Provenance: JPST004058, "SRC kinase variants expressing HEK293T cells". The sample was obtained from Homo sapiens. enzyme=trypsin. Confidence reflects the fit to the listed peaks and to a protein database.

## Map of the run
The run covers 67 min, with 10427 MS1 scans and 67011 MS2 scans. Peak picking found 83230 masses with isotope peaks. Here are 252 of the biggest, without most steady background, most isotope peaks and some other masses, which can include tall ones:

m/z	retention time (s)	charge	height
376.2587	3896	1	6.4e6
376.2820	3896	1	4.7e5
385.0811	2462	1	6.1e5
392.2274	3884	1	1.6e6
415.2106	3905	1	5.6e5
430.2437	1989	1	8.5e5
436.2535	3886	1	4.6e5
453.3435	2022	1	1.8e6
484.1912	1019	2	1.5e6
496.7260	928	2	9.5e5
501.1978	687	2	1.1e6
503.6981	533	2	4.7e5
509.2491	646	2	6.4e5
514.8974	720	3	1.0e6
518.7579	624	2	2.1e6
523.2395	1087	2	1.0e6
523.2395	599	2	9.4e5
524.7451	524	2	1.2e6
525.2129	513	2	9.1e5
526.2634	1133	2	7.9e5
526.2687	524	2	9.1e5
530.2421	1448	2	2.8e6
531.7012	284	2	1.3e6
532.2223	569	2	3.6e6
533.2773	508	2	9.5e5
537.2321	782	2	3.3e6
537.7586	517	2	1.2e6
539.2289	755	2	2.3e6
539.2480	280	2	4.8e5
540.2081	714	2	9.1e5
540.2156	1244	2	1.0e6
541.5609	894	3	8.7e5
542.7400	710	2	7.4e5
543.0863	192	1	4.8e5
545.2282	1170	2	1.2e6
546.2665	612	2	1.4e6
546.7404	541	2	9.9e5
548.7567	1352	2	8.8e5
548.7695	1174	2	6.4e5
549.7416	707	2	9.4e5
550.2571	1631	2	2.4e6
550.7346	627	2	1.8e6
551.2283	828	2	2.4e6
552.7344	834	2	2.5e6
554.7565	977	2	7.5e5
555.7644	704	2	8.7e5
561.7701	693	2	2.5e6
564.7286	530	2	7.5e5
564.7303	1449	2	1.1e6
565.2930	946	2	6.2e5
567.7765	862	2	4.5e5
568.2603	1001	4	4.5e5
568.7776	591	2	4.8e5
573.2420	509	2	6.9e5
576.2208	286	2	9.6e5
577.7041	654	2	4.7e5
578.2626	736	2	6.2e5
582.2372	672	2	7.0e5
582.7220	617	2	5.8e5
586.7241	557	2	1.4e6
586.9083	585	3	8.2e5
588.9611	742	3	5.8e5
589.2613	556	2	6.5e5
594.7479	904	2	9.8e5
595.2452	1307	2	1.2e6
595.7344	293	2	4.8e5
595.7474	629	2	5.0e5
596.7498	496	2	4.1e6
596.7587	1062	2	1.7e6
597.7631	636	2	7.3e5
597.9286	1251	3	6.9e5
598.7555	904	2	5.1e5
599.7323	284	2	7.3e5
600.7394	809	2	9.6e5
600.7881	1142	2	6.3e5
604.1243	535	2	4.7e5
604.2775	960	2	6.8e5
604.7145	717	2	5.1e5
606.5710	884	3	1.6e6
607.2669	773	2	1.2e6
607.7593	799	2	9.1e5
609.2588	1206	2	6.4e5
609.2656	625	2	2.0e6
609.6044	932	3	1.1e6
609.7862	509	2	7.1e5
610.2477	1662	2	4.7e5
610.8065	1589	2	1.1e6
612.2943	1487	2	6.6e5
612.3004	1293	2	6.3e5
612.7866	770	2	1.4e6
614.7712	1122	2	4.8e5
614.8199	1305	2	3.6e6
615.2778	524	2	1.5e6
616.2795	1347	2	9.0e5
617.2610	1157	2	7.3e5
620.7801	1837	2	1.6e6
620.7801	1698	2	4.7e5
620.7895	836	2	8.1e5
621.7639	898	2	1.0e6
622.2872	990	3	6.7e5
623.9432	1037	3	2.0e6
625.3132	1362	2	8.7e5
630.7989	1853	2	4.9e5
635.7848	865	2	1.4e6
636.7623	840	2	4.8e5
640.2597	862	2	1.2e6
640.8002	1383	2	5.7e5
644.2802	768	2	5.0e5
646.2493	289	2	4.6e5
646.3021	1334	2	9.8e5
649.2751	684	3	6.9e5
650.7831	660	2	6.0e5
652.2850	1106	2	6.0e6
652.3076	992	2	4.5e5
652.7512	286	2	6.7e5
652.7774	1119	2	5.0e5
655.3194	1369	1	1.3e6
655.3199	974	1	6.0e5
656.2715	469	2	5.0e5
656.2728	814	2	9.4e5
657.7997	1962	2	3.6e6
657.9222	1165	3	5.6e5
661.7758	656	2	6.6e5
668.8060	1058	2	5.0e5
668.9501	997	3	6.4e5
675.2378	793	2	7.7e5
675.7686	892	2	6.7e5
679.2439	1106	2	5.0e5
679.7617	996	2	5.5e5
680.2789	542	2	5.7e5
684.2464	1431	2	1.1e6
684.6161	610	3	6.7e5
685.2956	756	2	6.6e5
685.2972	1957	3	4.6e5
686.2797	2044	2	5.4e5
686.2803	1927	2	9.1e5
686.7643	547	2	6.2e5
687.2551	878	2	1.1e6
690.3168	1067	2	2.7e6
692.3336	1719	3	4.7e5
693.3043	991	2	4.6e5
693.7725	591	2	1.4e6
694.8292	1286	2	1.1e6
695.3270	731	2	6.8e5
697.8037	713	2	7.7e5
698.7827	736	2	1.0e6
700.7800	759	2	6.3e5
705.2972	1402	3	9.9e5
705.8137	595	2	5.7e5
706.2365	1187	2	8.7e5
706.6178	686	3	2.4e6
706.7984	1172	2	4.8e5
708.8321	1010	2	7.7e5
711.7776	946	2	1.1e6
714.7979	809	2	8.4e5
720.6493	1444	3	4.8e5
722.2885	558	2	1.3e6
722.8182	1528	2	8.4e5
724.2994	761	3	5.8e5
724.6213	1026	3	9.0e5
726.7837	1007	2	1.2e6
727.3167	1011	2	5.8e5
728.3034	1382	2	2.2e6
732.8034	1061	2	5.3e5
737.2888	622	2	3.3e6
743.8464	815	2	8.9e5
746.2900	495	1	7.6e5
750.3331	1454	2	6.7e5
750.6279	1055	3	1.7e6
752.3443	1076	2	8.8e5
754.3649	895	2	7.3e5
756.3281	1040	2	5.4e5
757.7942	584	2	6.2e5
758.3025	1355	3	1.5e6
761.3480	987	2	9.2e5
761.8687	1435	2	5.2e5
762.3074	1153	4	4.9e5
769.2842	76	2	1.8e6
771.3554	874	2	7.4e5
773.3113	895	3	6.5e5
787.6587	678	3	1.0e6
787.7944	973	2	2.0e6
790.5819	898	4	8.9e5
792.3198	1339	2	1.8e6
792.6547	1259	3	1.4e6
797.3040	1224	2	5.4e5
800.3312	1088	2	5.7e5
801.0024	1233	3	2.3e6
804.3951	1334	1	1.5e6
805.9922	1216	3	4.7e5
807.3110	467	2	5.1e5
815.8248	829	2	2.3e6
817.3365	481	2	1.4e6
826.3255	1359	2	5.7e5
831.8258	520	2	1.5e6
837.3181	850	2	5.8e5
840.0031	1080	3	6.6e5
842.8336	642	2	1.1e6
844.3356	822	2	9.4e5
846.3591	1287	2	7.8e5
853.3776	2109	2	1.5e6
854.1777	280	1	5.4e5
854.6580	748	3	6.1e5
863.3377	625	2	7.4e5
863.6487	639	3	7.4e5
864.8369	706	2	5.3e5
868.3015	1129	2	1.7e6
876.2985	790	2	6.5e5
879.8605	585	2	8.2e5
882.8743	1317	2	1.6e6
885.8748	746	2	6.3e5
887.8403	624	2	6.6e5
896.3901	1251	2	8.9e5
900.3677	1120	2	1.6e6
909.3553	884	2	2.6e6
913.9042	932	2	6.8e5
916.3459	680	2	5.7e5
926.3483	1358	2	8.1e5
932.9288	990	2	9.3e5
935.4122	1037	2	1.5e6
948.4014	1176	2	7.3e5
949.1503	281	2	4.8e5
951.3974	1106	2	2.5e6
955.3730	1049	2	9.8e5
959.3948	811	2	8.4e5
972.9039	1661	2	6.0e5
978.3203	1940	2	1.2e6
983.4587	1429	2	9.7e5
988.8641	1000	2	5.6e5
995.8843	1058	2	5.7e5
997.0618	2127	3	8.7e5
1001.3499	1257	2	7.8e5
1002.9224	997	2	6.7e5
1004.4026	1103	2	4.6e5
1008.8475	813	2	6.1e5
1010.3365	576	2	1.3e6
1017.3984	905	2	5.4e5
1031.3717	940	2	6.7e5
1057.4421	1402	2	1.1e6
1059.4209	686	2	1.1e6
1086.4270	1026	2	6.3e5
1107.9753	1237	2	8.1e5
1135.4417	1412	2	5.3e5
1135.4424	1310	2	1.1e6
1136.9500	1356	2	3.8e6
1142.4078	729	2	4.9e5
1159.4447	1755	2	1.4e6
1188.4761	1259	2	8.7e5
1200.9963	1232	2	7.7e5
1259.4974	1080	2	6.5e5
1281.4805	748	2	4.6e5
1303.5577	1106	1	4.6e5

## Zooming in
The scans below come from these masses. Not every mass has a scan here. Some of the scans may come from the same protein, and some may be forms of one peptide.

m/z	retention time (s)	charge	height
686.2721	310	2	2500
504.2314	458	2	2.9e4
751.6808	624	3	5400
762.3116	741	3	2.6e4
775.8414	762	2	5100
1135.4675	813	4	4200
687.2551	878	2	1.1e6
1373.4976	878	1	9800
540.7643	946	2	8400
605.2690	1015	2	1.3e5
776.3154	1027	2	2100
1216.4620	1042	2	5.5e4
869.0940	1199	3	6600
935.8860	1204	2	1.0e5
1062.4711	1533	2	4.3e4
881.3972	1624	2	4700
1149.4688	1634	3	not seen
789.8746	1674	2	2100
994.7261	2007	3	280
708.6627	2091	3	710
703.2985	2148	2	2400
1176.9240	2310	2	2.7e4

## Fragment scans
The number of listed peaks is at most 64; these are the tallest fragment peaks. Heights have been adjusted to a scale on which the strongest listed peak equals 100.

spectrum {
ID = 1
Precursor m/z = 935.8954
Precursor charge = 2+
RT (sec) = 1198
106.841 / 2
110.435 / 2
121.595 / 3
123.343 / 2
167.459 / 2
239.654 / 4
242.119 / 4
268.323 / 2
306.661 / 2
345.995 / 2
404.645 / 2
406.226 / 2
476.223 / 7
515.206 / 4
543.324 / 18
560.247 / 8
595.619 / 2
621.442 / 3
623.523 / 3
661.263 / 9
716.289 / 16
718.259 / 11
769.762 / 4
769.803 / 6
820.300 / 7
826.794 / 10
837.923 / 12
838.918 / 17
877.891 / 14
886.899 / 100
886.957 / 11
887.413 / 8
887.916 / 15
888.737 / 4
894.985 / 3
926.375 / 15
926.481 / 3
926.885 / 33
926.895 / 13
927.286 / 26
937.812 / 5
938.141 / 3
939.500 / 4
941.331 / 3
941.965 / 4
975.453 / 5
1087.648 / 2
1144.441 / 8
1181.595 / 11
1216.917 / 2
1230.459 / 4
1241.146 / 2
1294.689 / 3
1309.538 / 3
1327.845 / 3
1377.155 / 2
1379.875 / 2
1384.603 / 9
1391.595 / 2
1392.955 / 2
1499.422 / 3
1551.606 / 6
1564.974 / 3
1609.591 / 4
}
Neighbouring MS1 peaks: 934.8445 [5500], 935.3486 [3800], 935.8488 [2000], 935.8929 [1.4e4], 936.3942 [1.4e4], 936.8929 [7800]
Peak identities:
476.223	b4-H3PO4
543.324	y5
718.259	b6
886.899	p-H3PO4²⁺
926.885	p-H2O²⁺
1144.441	b11-NH3
1230.459	b12-H3PO4
1384.603	y14
1551.606	y15
Match: RYS[Phospho]SSGTPSSAS[Phospho]PALSR
Reliability: 30%
Other contenders: RYSS[Phospho]SGTPSSAS[Phospho]PALSR (20%); RYSSS[Phospho]GTPSSAS[Phospho]PALSR (5%)
Too few site-determining ions to place the modification firmly.

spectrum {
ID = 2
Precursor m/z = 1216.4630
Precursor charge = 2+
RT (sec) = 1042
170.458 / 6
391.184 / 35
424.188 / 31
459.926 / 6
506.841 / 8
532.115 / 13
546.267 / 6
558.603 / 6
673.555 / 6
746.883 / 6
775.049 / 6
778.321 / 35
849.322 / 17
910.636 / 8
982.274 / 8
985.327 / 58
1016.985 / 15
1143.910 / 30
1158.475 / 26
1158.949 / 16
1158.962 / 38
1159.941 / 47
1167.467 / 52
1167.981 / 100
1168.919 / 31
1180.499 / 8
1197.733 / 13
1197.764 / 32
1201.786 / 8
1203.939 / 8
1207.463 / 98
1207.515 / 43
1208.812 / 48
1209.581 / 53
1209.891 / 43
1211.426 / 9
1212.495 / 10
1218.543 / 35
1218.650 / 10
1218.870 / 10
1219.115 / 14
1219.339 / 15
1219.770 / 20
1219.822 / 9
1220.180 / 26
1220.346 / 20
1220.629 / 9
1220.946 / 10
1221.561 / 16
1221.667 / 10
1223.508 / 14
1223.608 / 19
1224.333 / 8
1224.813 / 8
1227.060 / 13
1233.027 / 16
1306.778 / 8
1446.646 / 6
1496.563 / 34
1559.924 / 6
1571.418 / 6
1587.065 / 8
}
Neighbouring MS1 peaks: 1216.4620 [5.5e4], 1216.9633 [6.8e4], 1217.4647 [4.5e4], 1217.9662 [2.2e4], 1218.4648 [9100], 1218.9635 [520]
Peak identities: no ion series assigned
Match: unidentified

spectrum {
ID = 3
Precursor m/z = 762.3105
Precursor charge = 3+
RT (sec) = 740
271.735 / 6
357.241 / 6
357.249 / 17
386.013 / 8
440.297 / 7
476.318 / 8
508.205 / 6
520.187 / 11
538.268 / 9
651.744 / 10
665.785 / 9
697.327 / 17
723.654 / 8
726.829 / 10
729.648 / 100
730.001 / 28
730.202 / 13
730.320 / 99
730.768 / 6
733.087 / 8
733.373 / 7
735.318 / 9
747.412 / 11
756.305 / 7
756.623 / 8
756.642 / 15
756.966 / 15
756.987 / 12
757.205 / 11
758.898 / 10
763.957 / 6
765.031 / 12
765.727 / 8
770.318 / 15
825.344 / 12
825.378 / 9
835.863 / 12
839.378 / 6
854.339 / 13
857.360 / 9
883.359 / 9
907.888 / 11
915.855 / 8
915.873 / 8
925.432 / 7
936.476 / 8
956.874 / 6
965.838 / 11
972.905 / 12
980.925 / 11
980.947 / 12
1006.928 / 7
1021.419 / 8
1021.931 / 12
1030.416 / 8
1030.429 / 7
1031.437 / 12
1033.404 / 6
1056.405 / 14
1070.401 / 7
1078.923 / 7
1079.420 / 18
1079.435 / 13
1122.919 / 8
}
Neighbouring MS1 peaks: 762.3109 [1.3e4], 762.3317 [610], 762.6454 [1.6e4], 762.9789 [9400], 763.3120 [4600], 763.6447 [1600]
Peak identities:
357.249	y3
440.297	y4-H3PO4
538.268	y4
726.829	y12-H3PO4²⁺
729.648	p-H3PO4³⁺
735.318	b7
756.305	p-H2O³⁺
756.642	p-NH3³⁺
825.344	b15-H3PO4²⁺
854.339	y14-NH3²⁺
857.360	y15-H3PO4²⁺
907.888	y16-H3PO4²⁺
915.855	b16-H3PO4²⁺
956.874	y16²⁺
1021.419	y17²⁺
1070.401	y18-NH3²⁺
1078.923	y18²⁺
Match: KDETSSSSEANS[Phospho]RC[Carbamidomethyl]QT[Phospho]PIK
Reliability: 45%
Other contenders: KDETSSSS[Phospho]EANSRC[Carbamidomethyl]QT[Phospho]PIK (40%)
Too few site-determining ions to place the modification firmly.

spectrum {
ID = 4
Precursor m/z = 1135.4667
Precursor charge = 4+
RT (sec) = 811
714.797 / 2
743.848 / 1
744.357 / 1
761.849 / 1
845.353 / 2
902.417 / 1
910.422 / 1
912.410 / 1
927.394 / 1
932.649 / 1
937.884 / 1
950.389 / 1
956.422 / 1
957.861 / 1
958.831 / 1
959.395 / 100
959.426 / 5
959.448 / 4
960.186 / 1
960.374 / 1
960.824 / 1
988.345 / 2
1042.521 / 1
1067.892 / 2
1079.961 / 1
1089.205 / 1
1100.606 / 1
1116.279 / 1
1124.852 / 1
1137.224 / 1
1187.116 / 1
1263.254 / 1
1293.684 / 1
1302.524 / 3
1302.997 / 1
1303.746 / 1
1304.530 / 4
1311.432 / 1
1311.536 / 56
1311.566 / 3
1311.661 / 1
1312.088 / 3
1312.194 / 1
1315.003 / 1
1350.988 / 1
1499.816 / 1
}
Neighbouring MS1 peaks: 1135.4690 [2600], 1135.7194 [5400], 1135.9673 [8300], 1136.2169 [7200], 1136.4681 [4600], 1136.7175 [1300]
Peak identities: no ion series assigned
Match: unidentified

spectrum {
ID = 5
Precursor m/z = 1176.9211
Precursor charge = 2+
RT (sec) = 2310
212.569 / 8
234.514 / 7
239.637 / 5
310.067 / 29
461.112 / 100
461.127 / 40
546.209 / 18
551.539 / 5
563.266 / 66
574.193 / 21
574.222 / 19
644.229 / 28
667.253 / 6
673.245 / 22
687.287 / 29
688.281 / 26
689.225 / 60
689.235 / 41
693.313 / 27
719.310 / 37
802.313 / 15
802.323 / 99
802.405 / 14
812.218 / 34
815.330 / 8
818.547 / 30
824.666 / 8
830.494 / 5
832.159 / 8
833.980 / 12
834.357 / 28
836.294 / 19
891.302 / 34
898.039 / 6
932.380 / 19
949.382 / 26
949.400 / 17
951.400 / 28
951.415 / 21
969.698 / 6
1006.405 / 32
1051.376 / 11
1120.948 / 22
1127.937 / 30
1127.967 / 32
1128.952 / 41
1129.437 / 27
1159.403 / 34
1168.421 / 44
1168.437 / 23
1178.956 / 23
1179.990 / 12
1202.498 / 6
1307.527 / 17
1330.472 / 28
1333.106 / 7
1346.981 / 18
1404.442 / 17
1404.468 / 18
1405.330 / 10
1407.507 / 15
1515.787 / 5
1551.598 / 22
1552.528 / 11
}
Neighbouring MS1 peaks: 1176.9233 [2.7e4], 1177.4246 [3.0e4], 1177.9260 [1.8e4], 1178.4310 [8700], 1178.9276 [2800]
Peak identities:
461.112	b4
563.266	y5
574.193	b5
689.225	b6
802.313	b7
932.380	y8-H2O
949.382	b8
1006.405	b9
1127.937	p-H3PO4²⁺
1168.421	p-NH3²⁺
1404.468	y12
Match: DDDDIDLFGS[Phospho]DDEEESEEAK
Reliability: 50%
Other contenders: DDDDIDLFGSDDEEES[Phospho]EEAK (40%)
Too few site-determining ions to place the modification firmly.

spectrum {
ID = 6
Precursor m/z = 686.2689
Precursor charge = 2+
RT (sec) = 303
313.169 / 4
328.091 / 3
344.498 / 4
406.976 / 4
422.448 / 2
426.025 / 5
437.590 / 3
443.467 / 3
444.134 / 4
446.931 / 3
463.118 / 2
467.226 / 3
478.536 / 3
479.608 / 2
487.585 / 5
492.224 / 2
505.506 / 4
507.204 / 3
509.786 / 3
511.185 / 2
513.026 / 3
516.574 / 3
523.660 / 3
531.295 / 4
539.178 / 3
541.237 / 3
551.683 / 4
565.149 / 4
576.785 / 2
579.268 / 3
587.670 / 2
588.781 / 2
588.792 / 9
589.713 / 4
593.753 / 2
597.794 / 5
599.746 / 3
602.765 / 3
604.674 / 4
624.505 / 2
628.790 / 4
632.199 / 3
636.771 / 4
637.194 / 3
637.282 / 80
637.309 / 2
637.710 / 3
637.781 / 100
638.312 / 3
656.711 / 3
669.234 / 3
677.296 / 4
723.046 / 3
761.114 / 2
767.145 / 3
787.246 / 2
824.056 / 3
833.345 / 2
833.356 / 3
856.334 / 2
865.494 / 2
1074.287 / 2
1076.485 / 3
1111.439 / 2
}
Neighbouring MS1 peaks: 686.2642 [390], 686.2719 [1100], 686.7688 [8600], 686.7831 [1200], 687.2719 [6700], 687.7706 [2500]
Peak identities:
492.224	y4
539.178	b4
602.765	y10²⁺
637.282	p-H3PO4²⁺
637.781	p-H3PO4²⁺ 13C
833.356	y7
Match: S[Phospho]KNEPEDTEDK
Reliability: 90%

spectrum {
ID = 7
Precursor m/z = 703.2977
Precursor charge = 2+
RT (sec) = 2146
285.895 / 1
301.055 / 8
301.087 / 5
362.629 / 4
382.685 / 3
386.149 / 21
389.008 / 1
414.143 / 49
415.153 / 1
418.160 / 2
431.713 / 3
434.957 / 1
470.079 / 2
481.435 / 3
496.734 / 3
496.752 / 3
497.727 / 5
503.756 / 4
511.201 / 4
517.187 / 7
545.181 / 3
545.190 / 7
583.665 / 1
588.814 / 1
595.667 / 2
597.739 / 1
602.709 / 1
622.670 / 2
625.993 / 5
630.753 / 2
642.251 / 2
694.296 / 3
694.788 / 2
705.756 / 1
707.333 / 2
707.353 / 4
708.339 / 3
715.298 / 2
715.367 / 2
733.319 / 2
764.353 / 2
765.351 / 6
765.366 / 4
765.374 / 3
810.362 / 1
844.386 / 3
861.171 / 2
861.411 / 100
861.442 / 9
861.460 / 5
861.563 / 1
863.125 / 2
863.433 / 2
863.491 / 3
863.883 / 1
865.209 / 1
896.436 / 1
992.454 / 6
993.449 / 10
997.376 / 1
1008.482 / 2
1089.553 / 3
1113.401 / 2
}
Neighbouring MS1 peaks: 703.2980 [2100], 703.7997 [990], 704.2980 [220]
Peak identities:
301.055	b2
382.685	y7²⁺
386.149	a3
414.143	b3
496.734	y9²⁺
517.187	a4
545.181	b4
694.296	p-H2O²⁺
694.788	p-NH3²⁺
707.333	y6
764.353	y7
844.386	y8-NH3
861.411	y8
992.454	y9
997.376	b9
Match: Y[Phospho]GLMPGPSNDFK
Reliability: 99%

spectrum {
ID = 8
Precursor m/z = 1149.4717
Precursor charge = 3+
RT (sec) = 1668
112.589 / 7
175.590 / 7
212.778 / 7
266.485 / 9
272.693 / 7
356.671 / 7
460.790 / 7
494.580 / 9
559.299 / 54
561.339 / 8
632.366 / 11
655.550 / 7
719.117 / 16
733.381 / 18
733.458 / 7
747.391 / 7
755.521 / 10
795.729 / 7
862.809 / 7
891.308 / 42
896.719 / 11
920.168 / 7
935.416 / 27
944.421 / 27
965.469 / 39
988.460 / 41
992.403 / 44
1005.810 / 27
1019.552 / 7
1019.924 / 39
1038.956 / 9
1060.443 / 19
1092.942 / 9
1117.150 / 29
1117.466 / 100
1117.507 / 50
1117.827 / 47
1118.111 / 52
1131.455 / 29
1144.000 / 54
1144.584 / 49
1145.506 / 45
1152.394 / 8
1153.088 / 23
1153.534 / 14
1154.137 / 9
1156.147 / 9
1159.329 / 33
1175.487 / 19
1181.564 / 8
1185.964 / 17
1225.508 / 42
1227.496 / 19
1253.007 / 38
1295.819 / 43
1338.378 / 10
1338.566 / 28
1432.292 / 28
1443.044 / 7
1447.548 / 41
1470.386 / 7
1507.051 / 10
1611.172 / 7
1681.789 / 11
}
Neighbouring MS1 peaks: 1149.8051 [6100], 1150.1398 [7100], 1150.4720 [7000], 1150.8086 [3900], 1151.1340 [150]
Peak identities: no ion series assigned
Match: not identified

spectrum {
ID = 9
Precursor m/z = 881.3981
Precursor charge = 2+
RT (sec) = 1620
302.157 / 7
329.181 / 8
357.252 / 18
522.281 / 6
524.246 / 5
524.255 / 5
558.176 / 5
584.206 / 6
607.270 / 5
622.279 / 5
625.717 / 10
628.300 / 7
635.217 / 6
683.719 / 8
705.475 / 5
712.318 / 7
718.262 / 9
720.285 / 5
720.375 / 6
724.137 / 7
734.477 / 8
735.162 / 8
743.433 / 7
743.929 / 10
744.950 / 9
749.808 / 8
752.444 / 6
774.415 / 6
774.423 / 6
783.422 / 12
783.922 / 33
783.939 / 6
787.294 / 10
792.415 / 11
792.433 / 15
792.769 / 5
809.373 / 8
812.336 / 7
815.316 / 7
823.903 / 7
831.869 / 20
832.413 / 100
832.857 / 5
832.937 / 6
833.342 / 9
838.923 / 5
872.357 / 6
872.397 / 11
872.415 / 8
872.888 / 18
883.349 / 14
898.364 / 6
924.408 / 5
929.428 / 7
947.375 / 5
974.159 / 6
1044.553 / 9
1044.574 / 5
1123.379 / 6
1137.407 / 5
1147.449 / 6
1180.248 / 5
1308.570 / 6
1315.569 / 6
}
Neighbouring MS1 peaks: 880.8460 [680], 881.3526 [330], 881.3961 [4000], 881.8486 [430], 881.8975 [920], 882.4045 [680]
Peak identities:
357.252	y3
524.246	y4
720.375	y6
832.413	p-H3PO4²⁺
872.397	p-H2O²⁺
872.888	p-NH3²⁺
1044.553	y9
Match: RLNS[Phospho]S[Phospho]PRAPVS[Phospho]PLK
Reliability: 35%

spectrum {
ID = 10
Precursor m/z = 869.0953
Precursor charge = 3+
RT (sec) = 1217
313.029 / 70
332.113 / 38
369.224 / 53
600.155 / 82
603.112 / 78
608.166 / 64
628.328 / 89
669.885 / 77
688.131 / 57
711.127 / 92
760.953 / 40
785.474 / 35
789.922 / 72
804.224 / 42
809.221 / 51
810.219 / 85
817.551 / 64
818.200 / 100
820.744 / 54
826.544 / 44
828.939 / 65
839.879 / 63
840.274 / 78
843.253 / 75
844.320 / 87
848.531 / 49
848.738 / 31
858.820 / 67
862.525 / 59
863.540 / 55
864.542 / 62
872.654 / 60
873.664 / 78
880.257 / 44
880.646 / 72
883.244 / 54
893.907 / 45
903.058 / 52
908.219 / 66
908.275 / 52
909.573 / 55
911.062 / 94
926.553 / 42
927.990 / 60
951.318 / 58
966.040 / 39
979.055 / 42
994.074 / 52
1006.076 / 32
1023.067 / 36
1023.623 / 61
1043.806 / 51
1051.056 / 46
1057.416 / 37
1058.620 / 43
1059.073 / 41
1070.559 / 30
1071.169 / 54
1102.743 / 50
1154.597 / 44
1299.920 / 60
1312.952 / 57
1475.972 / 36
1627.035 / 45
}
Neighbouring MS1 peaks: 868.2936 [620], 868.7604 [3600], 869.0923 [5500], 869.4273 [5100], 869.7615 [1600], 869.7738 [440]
Peak identities: no ion series assigned
Match: unknown

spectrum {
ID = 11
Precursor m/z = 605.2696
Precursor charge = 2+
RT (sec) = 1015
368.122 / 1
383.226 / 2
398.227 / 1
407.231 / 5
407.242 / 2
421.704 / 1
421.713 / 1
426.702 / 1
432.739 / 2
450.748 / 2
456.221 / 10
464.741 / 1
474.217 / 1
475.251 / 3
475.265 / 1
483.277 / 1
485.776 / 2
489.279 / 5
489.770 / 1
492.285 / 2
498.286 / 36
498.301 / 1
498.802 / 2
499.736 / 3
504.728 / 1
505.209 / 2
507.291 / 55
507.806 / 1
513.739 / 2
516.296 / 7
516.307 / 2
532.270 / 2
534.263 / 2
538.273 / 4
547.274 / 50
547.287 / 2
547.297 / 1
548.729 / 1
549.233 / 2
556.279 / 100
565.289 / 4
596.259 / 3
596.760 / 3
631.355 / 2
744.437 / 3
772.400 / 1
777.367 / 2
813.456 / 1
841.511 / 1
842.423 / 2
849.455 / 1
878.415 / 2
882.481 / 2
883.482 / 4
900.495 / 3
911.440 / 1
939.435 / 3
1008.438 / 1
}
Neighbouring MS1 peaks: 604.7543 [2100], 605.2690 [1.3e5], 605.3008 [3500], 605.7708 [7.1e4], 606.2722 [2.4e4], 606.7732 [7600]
Peak identities:
368.122	b3
383.226	b4-H3PO4
421.713	y7²⁺
456.221	y8-H3PO4²⁺
475.251	y5-H3PO4
499.736	y9-H3PO4²⁺
505.209	y8²⁺
548.729	y9²⁺
556.279	p-H3PO4²⁺
596.259	p-H2O²⁺
596.760	p-NH3²⁺
631.355	y6-H3PO4
744.437	y7-H3PO4
777.367	b7-H3PO4
842.423	y7
878.415	b8-H3PO4
911.440	y8-H3PO4
Match: LSS[Phospho]LRAS[Phospho]TSK
Reliability: 70%
Other contenders: LSS[Phospho]LRASTS[Phospho]K (15%); LSS[Phospho]LRAST[Phospho]SK (10%)
Too few site-determining ions to place the modification firmly.

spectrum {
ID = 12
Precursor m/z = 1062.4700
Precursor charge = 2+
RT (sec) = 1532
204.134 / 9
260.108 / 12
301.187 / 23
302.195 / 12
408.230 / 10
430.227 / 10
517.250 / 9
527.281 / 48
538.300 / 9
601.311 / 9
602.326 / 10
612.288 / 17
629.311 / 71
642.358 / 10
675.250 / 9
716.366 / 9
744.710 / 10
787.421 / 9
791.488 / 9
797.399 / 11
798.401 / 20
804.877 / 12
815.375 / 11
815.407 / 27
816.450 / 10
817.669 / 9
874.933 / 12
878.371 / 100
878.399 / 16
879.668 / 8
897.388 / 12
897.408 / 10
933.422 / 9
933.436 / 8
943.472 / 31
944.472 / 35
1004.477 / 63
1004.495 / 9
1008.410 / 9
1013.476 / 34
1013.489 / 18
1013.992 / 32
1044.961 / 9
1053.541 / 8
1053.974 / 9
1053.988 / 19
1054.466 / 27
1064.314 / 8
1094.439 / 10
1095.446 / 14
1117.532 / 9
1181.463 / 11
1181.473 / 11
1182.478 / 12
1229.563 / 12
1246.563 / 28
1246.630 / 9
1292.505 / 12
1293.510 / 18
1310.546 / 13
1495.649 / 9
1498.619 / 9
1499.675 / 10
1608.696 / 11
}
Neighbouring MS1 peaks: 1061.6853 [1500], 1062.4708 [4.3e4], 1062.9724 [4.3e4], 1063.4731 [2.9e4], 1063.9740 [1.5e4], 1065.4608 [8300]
Peak identities:
204.134	y2
260.108	b2
301.187	y3
430.227	y4
527.281	y5
601.311	a6
612.288	b6-NH3
629.311	b6
797.399	b8-H2O
804.877	y15²⁺
815.407	b8
878.371	y8
897.408	y17²⁺
943.472	b9
944.472	b9 13C
1013.476	p-H3PO4²⁺
1053.974	p-NH3²⁺
1094.439	y10
1095.446	y10 13C
1117.532	b11
1181.473	y11
1182.478	y11 13C
1229.563	b12-NH3
1246.563	b12
1292.505	y12-NH3
1293.510	y12-NH3 13C
1495.649	y14
1499.675	b15-H3PO4
1608.696	y15
Match: MQAGQISVQSSEPSS[Phospho]PEPGK
Reliability: 80%
Other contenders: MQAGQISVQSSEPS[Phospho]SPEPGK (15%)
Too few site-determining ions to place the modification firmly.

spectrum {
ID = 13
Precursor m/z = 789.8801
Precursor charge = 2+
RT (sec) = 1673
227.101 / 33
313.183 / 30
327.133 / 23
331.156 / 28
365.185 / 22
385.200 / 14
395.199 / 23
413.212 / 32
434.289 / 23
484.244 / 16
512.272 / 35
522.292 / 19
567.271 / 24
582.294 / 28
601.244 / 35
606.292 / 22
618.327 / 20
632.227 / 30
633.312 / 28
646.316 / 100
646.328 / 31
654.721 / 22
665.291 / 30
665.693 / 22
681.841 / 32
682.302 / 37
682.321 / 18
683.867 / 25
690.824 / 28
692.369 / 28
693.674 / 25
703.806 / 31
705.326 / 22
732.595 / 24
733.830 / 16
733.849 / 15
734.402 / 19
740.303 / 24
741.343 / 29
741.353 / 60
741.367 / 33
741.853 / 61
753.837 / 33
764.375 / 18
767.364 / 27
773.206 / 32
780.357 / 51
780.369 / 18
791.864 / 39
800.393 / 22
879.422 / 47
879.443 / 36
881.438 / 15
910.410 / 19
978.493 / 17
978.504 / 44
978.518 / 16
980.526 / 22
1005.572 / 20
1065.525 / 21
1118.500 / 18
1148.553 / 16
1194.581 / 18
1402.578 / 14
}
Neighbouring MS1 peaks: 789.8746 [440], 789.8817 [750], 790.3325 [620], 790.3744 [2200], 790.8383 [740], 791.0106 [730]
Peak identities:
601.244	b6
646.316	y11²⁺
681.841	y12²⁺
682.302	b7-H2O
780.369	y6
879.422	y7
978.504	y8
1065.525	y9
1194.581	y10
Match: SEAPESVVVDYNNR
Reliability: 90%

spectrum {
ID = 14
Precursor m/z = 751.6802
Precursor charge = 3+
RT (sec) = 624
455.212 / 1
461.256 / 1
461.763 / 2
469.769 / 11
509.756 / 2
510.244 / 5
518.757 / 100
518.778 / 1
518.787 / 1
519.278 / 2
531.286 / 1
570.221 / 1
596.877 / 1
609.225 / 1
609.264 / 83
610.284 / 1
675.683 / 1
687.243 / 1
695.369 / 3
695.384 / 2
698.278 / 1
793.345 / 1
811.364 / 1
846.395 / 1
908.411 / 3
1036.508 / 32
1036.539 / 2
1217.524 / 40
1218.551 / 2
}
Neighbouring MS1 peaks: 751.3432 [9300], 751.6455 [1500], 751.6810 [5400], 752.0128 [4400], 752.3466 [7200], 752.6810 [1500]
Peak identities:
509.756	b9-H2O²⁺
510.244	b9-NH3²⁺
518.757	b9²⁺
518.778	y10²⁺
519.278	y5
609.264	b10²⁺
908.411	b8
1036.508	b9
1036.539	y10
1217.524	b10
Match: LYWADAGMKT[Phospho]IEFAGLDGSK
Reliability: 25%
Other contenders: LY[Phospho]WADAGMKTIEFAGLDGSK (25%); LYWADAGMKTIEFAGLDGS[Phospho]K (5%)
Too few site-determining ions to place the modification firmly.

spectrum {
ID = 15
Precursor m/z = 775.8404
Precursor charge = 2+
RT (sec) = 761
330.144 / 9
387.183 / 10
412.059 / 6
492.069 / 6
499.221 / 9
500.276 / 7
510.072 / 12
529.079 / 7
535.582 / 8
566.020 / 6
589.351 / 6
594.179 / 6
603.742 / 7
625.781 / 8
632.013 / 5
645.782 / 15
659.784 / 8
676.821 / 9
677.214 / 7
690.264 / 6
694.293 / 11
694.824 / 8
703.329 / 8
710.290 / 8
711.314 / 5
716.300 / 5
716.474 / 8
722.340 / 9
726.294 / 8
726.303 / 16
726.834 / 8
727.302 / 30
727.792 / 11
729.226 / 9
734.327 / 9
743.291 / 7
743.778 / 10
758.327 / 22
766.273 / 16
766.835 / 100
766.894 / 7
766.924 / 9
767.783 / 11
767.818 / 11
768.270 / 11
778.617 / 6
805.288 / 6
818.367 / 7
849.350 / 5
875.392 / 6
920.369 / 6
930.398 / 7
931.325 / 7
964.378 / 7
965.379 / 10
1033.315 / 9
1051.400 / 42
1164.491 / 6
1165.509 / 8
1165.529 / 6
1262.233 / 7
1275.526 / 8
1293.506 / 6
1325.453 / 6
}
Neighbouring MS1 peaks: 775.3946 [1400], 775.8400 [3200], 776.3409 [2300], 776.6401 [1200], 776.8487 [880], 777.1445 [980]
Peak identities:
387.183	b3
500.276	b4
711.314	y12²⁺
716.300	y6-H2O
734.327	y6
766.835	p-H2O²⁺
849.350	y7
964.378	y8
1051.400	y9
1164.491	y10
1275.526	b11
Match: EKEISDDEAEEEK
Reliability: 99%

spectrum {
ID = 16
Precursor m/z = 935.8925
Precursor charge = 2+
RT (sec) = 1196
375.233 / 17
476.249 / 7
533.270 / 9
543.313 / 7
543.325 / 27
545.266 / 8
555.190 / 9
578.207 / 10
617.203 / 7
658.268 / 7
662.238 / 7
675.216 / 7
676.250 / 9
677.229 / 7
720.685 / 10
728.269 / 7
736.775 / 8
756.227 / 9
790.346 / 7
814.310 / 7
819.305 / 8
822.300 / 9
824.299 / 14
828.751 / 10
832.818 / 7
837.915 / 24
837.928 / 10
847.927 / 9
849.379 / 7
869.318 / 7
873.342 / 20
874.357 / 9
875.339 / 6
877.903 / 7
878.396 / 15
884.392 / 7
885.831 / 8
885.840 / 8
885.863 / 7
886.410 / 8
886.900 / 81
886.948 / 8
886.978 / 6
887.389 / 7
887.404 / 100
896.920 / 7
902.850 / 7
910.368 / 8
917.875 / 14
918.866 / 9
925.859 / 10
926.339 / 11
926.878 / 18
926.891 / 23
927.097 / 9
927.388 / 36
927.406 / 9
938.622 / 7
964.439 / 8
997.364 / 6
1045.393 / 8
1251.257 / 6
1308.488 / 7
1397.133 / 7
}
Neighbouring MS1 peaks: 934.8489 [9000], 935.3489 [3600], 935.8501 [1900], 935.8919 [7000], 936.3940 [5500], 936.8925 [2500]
Peak identities:
375.233	y3
543.325	y5
819.305	b7
886.900	p-H3PO4²⁺
926.891	p-H2O²⁺
927.388	p-NH3²⁺
Match: RYSS[Phospho]SGTPSSAS[Phospho]PALSR
Reliability: 5%
Other contenders: RYSSSGT[Phospho]PSSAS[Phospho]PALSR (5%); RYS[Phospho]SSGTPSSAS[Phospho]PALSR (5%); RYSSS[Phospho]GTPSSAS[Phospho]PALSR (5%)
Too few site-determining ions to place the modification firmly.

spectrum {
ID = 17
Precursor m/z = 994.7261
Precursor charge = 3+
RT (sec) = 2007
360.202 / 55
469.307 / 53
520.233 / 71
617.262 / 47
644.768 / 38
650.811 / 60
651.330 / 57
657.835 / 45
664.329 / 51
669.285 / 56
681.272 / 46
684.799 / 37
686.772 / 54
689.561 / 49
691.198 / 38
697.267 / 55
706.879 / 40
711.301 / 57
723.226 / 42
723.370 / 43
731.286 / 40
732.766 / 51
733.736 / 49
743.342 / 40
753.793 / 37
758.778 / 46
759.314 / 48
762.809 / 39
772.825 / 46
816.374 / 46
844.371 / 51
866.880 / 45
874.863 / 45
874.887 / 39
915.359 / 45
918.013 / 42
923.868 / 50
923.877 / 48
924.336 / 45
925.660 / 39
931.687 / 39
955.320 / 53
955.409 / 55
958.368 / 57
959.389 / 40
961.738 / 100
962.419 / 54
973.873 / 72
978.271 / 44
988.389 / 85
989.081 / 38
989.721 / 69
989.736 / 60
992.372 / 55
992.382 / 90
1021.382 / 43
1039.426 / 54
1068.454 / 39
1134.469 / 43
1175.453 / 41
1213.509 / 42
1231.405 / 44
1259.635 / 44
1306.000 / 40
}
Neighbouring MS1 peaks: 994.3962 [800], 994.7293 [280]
Peak identities: no ion series assigned
Match: none found

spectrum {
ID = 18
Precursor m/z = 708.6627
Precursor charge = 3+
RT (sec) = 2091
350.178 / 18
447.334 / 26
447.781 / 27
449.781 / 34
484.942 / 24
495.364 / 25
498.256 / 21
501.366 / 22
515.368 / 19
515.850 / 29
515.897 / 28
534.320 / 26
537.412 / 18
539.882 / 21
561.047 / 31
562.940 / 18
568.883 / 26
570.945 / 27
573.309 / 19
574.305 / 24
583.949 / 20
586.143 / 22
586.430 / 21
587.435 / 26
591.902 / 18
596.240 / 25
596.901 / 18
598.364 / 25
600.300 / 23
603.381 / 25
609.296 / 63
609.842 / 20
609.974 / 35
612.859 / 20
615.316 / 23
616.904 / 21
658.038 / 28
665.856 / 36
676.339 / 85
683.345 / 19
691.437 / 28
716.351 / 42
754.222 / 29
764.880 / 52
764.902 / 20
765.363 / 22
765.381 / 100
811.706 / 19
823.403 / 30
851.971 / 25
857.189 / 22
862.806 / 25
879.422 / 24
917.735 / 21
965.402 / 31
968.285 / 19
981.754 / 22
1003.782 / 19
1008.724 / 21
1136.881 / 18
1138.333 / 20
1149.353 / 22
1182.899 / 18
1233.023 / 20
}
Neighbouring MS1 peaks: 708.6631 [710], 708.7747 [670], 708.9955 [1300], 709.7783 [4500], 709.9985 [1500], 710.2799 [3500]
Peak identities:
498.256	b5-H3PO4
596.240	b5
683.345	y6
716.351	y13²⁺
764.880	y14²⁺
965.402	b9
Match: S[Phospho]LSLDPGQSLEPHPEGPQR
Reliability: 40%
Other contenders: SLS[Phospho]LDPGQSLEPHPEGPQR (20%)
Too few site-determining ions to place the modification firmly.

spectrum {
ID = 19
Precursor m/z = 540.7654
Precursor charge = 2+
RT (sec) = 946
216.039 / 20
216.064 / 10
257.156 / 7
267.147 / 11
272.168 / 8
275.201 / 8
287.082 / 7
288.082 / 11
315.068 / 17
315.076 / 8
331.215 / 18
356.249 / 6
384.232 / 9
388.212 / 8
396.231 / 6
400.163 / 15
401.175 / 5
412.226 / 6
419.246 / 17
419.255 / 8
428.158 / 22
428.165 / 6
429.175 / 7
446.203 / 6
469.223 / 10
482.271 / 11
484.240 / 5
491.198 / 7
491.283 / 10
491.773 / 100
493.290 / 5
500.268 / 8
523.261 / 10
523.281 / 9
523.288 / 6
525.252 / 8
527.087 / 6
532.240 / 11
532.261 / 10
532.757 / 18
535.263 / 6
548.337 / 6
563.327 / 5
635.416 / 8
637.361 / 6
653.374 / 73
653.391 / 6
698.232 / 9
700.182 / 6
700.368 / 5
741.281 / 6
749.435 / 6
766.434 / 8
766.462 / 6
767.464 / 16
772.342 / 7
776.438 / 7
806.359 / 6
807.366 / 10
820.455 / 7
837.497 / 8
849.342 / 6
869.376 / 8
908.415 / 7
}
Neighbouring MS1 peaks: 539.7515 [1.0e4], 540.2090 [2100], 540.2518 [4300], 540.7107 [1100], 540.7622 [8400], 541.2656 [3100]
Peak identities:
216.039	a1
287.082	a2
315.076	b2
400.163	a3
412.226	y3
419.246	y7²⁺
428.158	b3
491.773	p-H3PO4²⁺
523.261	y4-NH3
532.261	p-NH3²⁺
653.374	y5
749.435	y6-NH3
766.462	y6
806.359	b6
820.455	y7-NH3
837.497	y7
Match: Y[Phospho]ALIQHQK
Reliability: 98%

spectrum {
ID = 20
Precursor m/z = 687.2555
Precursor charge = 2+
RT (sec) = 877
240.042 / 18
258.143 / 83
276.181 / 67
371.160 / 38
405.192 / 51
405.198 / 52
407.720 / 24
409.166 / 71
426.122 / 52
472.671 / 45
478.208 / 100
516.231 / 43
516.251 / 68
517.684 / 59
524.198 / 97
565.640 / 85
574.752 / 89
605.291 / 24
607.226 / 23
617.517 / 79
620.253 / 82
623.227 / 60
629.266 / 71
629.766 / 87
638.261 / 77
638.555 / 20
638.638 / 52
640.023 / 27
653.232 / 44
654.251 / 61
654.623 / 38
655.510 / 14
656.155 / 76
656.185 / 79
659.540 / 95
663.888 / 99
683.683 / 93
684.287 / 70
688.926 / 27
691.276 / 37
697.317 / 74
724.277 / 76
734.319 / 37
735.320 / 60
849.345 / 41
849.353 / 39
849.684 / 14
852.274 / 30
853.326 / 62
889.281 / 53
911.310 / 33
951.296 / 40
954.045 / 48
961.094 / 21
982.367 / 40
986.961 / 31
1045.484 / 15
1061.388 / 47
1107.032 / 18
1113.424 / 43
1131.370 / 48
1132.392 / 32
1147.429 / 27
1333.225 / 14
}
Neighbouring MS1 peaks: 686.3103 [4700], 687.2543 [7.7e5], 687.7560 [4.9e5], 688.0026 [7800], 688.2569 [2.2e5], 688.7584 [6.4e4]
Peak identities:
258.143	y2-H2O
405.198	y3
516.231	y4-H2O
638.261	p-H3PO4²⁺
734.319	y6
849.345	y7
951.296	b8-H2O
1131.370	y9
Match: EIS[Phospho]DDEAEEEK
Reliability: 90%

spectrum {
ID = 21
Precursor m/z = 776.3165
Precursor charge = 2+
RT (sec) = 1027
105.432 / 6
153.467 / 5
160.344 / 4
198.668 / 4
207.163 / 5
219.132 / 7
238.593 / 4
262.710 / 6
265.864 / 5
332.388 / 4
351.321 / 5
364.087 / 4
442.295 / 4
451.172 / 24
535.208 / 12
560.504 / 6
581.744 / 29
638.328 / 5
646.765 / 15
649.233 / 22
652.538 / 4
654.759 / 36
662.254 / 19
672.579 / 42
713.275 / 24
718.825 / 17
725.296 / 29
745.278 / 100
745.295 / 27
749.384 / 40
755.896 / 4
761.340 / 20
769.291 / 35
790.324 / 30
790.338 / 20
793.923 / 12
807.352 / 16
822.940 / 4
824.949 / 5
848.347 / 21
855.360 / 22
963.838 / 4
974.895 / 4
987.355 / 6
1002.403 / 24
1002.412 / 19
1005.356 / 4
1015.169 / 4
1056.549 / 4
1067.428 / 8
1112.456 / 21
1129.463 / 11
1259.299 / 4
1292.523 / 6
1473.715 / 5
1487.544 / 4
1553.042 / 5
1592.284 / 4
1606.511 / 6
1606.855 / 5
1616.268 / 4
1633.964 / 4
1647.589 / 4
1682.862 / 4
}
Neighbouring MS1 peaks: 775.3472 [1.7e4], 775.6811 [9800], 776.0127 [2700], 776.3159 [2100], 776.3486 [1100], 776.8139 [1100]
Peak identities:
646.765	y9²⁺
662.254	b5-NH3
745.278	y5
790.324	b6-NH3
807.352	b6
1129.463	y8
1292.523	y9
Match: QMYQQQPEEY[Phospho]K
Reliability: 85%

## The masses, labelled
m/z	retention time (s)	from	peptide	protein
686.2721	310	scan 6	S[Phospho]KNEPEDTEDK	ZMYND8
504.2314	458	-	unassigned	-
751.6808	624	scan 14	LYWADAGMKT[Phospho]IEFAGLDGSK (only a guess)	LRP4, if the peptide is right
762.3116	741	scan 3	KDETSSSSEANS[Phospho]RC[Carbamidomethyl]QT[Phospho]PIK (site uncertain)	EZH2
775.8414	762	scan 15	EKEISDDEAEEEK	HSP90AB1
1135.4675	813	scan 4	unassigned	-
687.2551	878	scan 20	EIS[Phospho]DDEAEEEK	HSP90AB1 (or a close relative)
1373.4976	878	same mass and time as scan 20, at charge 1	EIS[Phospho]DDEAEEEK	HSP90AB1 (or a close relative)
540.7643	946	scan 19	Y[Phospho]ALIQHQK	CTCF (or a close relative)
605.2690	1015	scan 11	LSS[Phospho]LRAS[Phospho]TSK (site uncertain)	RPS6
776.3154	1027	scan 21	QMYQQQPEEY[Phospho]K	TCF20
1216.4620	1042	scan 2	unassigned	-
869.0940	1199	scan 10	unassigned	-
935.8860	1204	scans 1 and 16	RYS[Phospho]SSGTPSSAS[Phospho]PALSR (only a guess)	NFATC4, if the peptide is right
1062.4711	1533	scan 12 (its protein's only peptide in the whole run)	MQAGQISVQSSEPSS[Phospho]PEPGK (site uncertain)	ZEB1 (rests on one peptide)
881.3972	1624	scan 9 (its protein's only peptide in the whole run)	RLNS[Phospho]S[Phospho]PRAPVS[Phospho]PLK (only a guess)	RPS6KB2, if the peptide is right (rests on one peptide)
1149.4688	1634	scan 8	unassigned	-
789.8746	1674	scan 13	SEAPESVVVDYNNR	ZBTB10
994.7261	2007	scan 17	unassigned	-
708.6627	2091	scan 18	S[Phospho]LSLDPGQSLEPHPEGPQR (only a guess)	FGD1, if the peptide is right
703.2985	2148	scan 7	Y[Phospho]GLMPGPSNDFK	ZBTB10
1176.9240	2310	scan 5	DDDDIDLFGS[Phospho]DDEEESEEAK (site uncertain)	EEF1B2

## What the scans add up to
- Scans 7 and 13: 2 peptides of Zinc finger and BTB domain-containing protein 10 (ZBTB10, Q96DT7). These scans cover residues 469-482 and 661-672 of its 871 residues.
- Scans 15 and 20: 2 peptides of Heat shock protein HSP 90-beta (HSP90AB1, P08238). These scans cover residues 222-234 of its 724 residues. 1 of the peptides could also come from a close relative.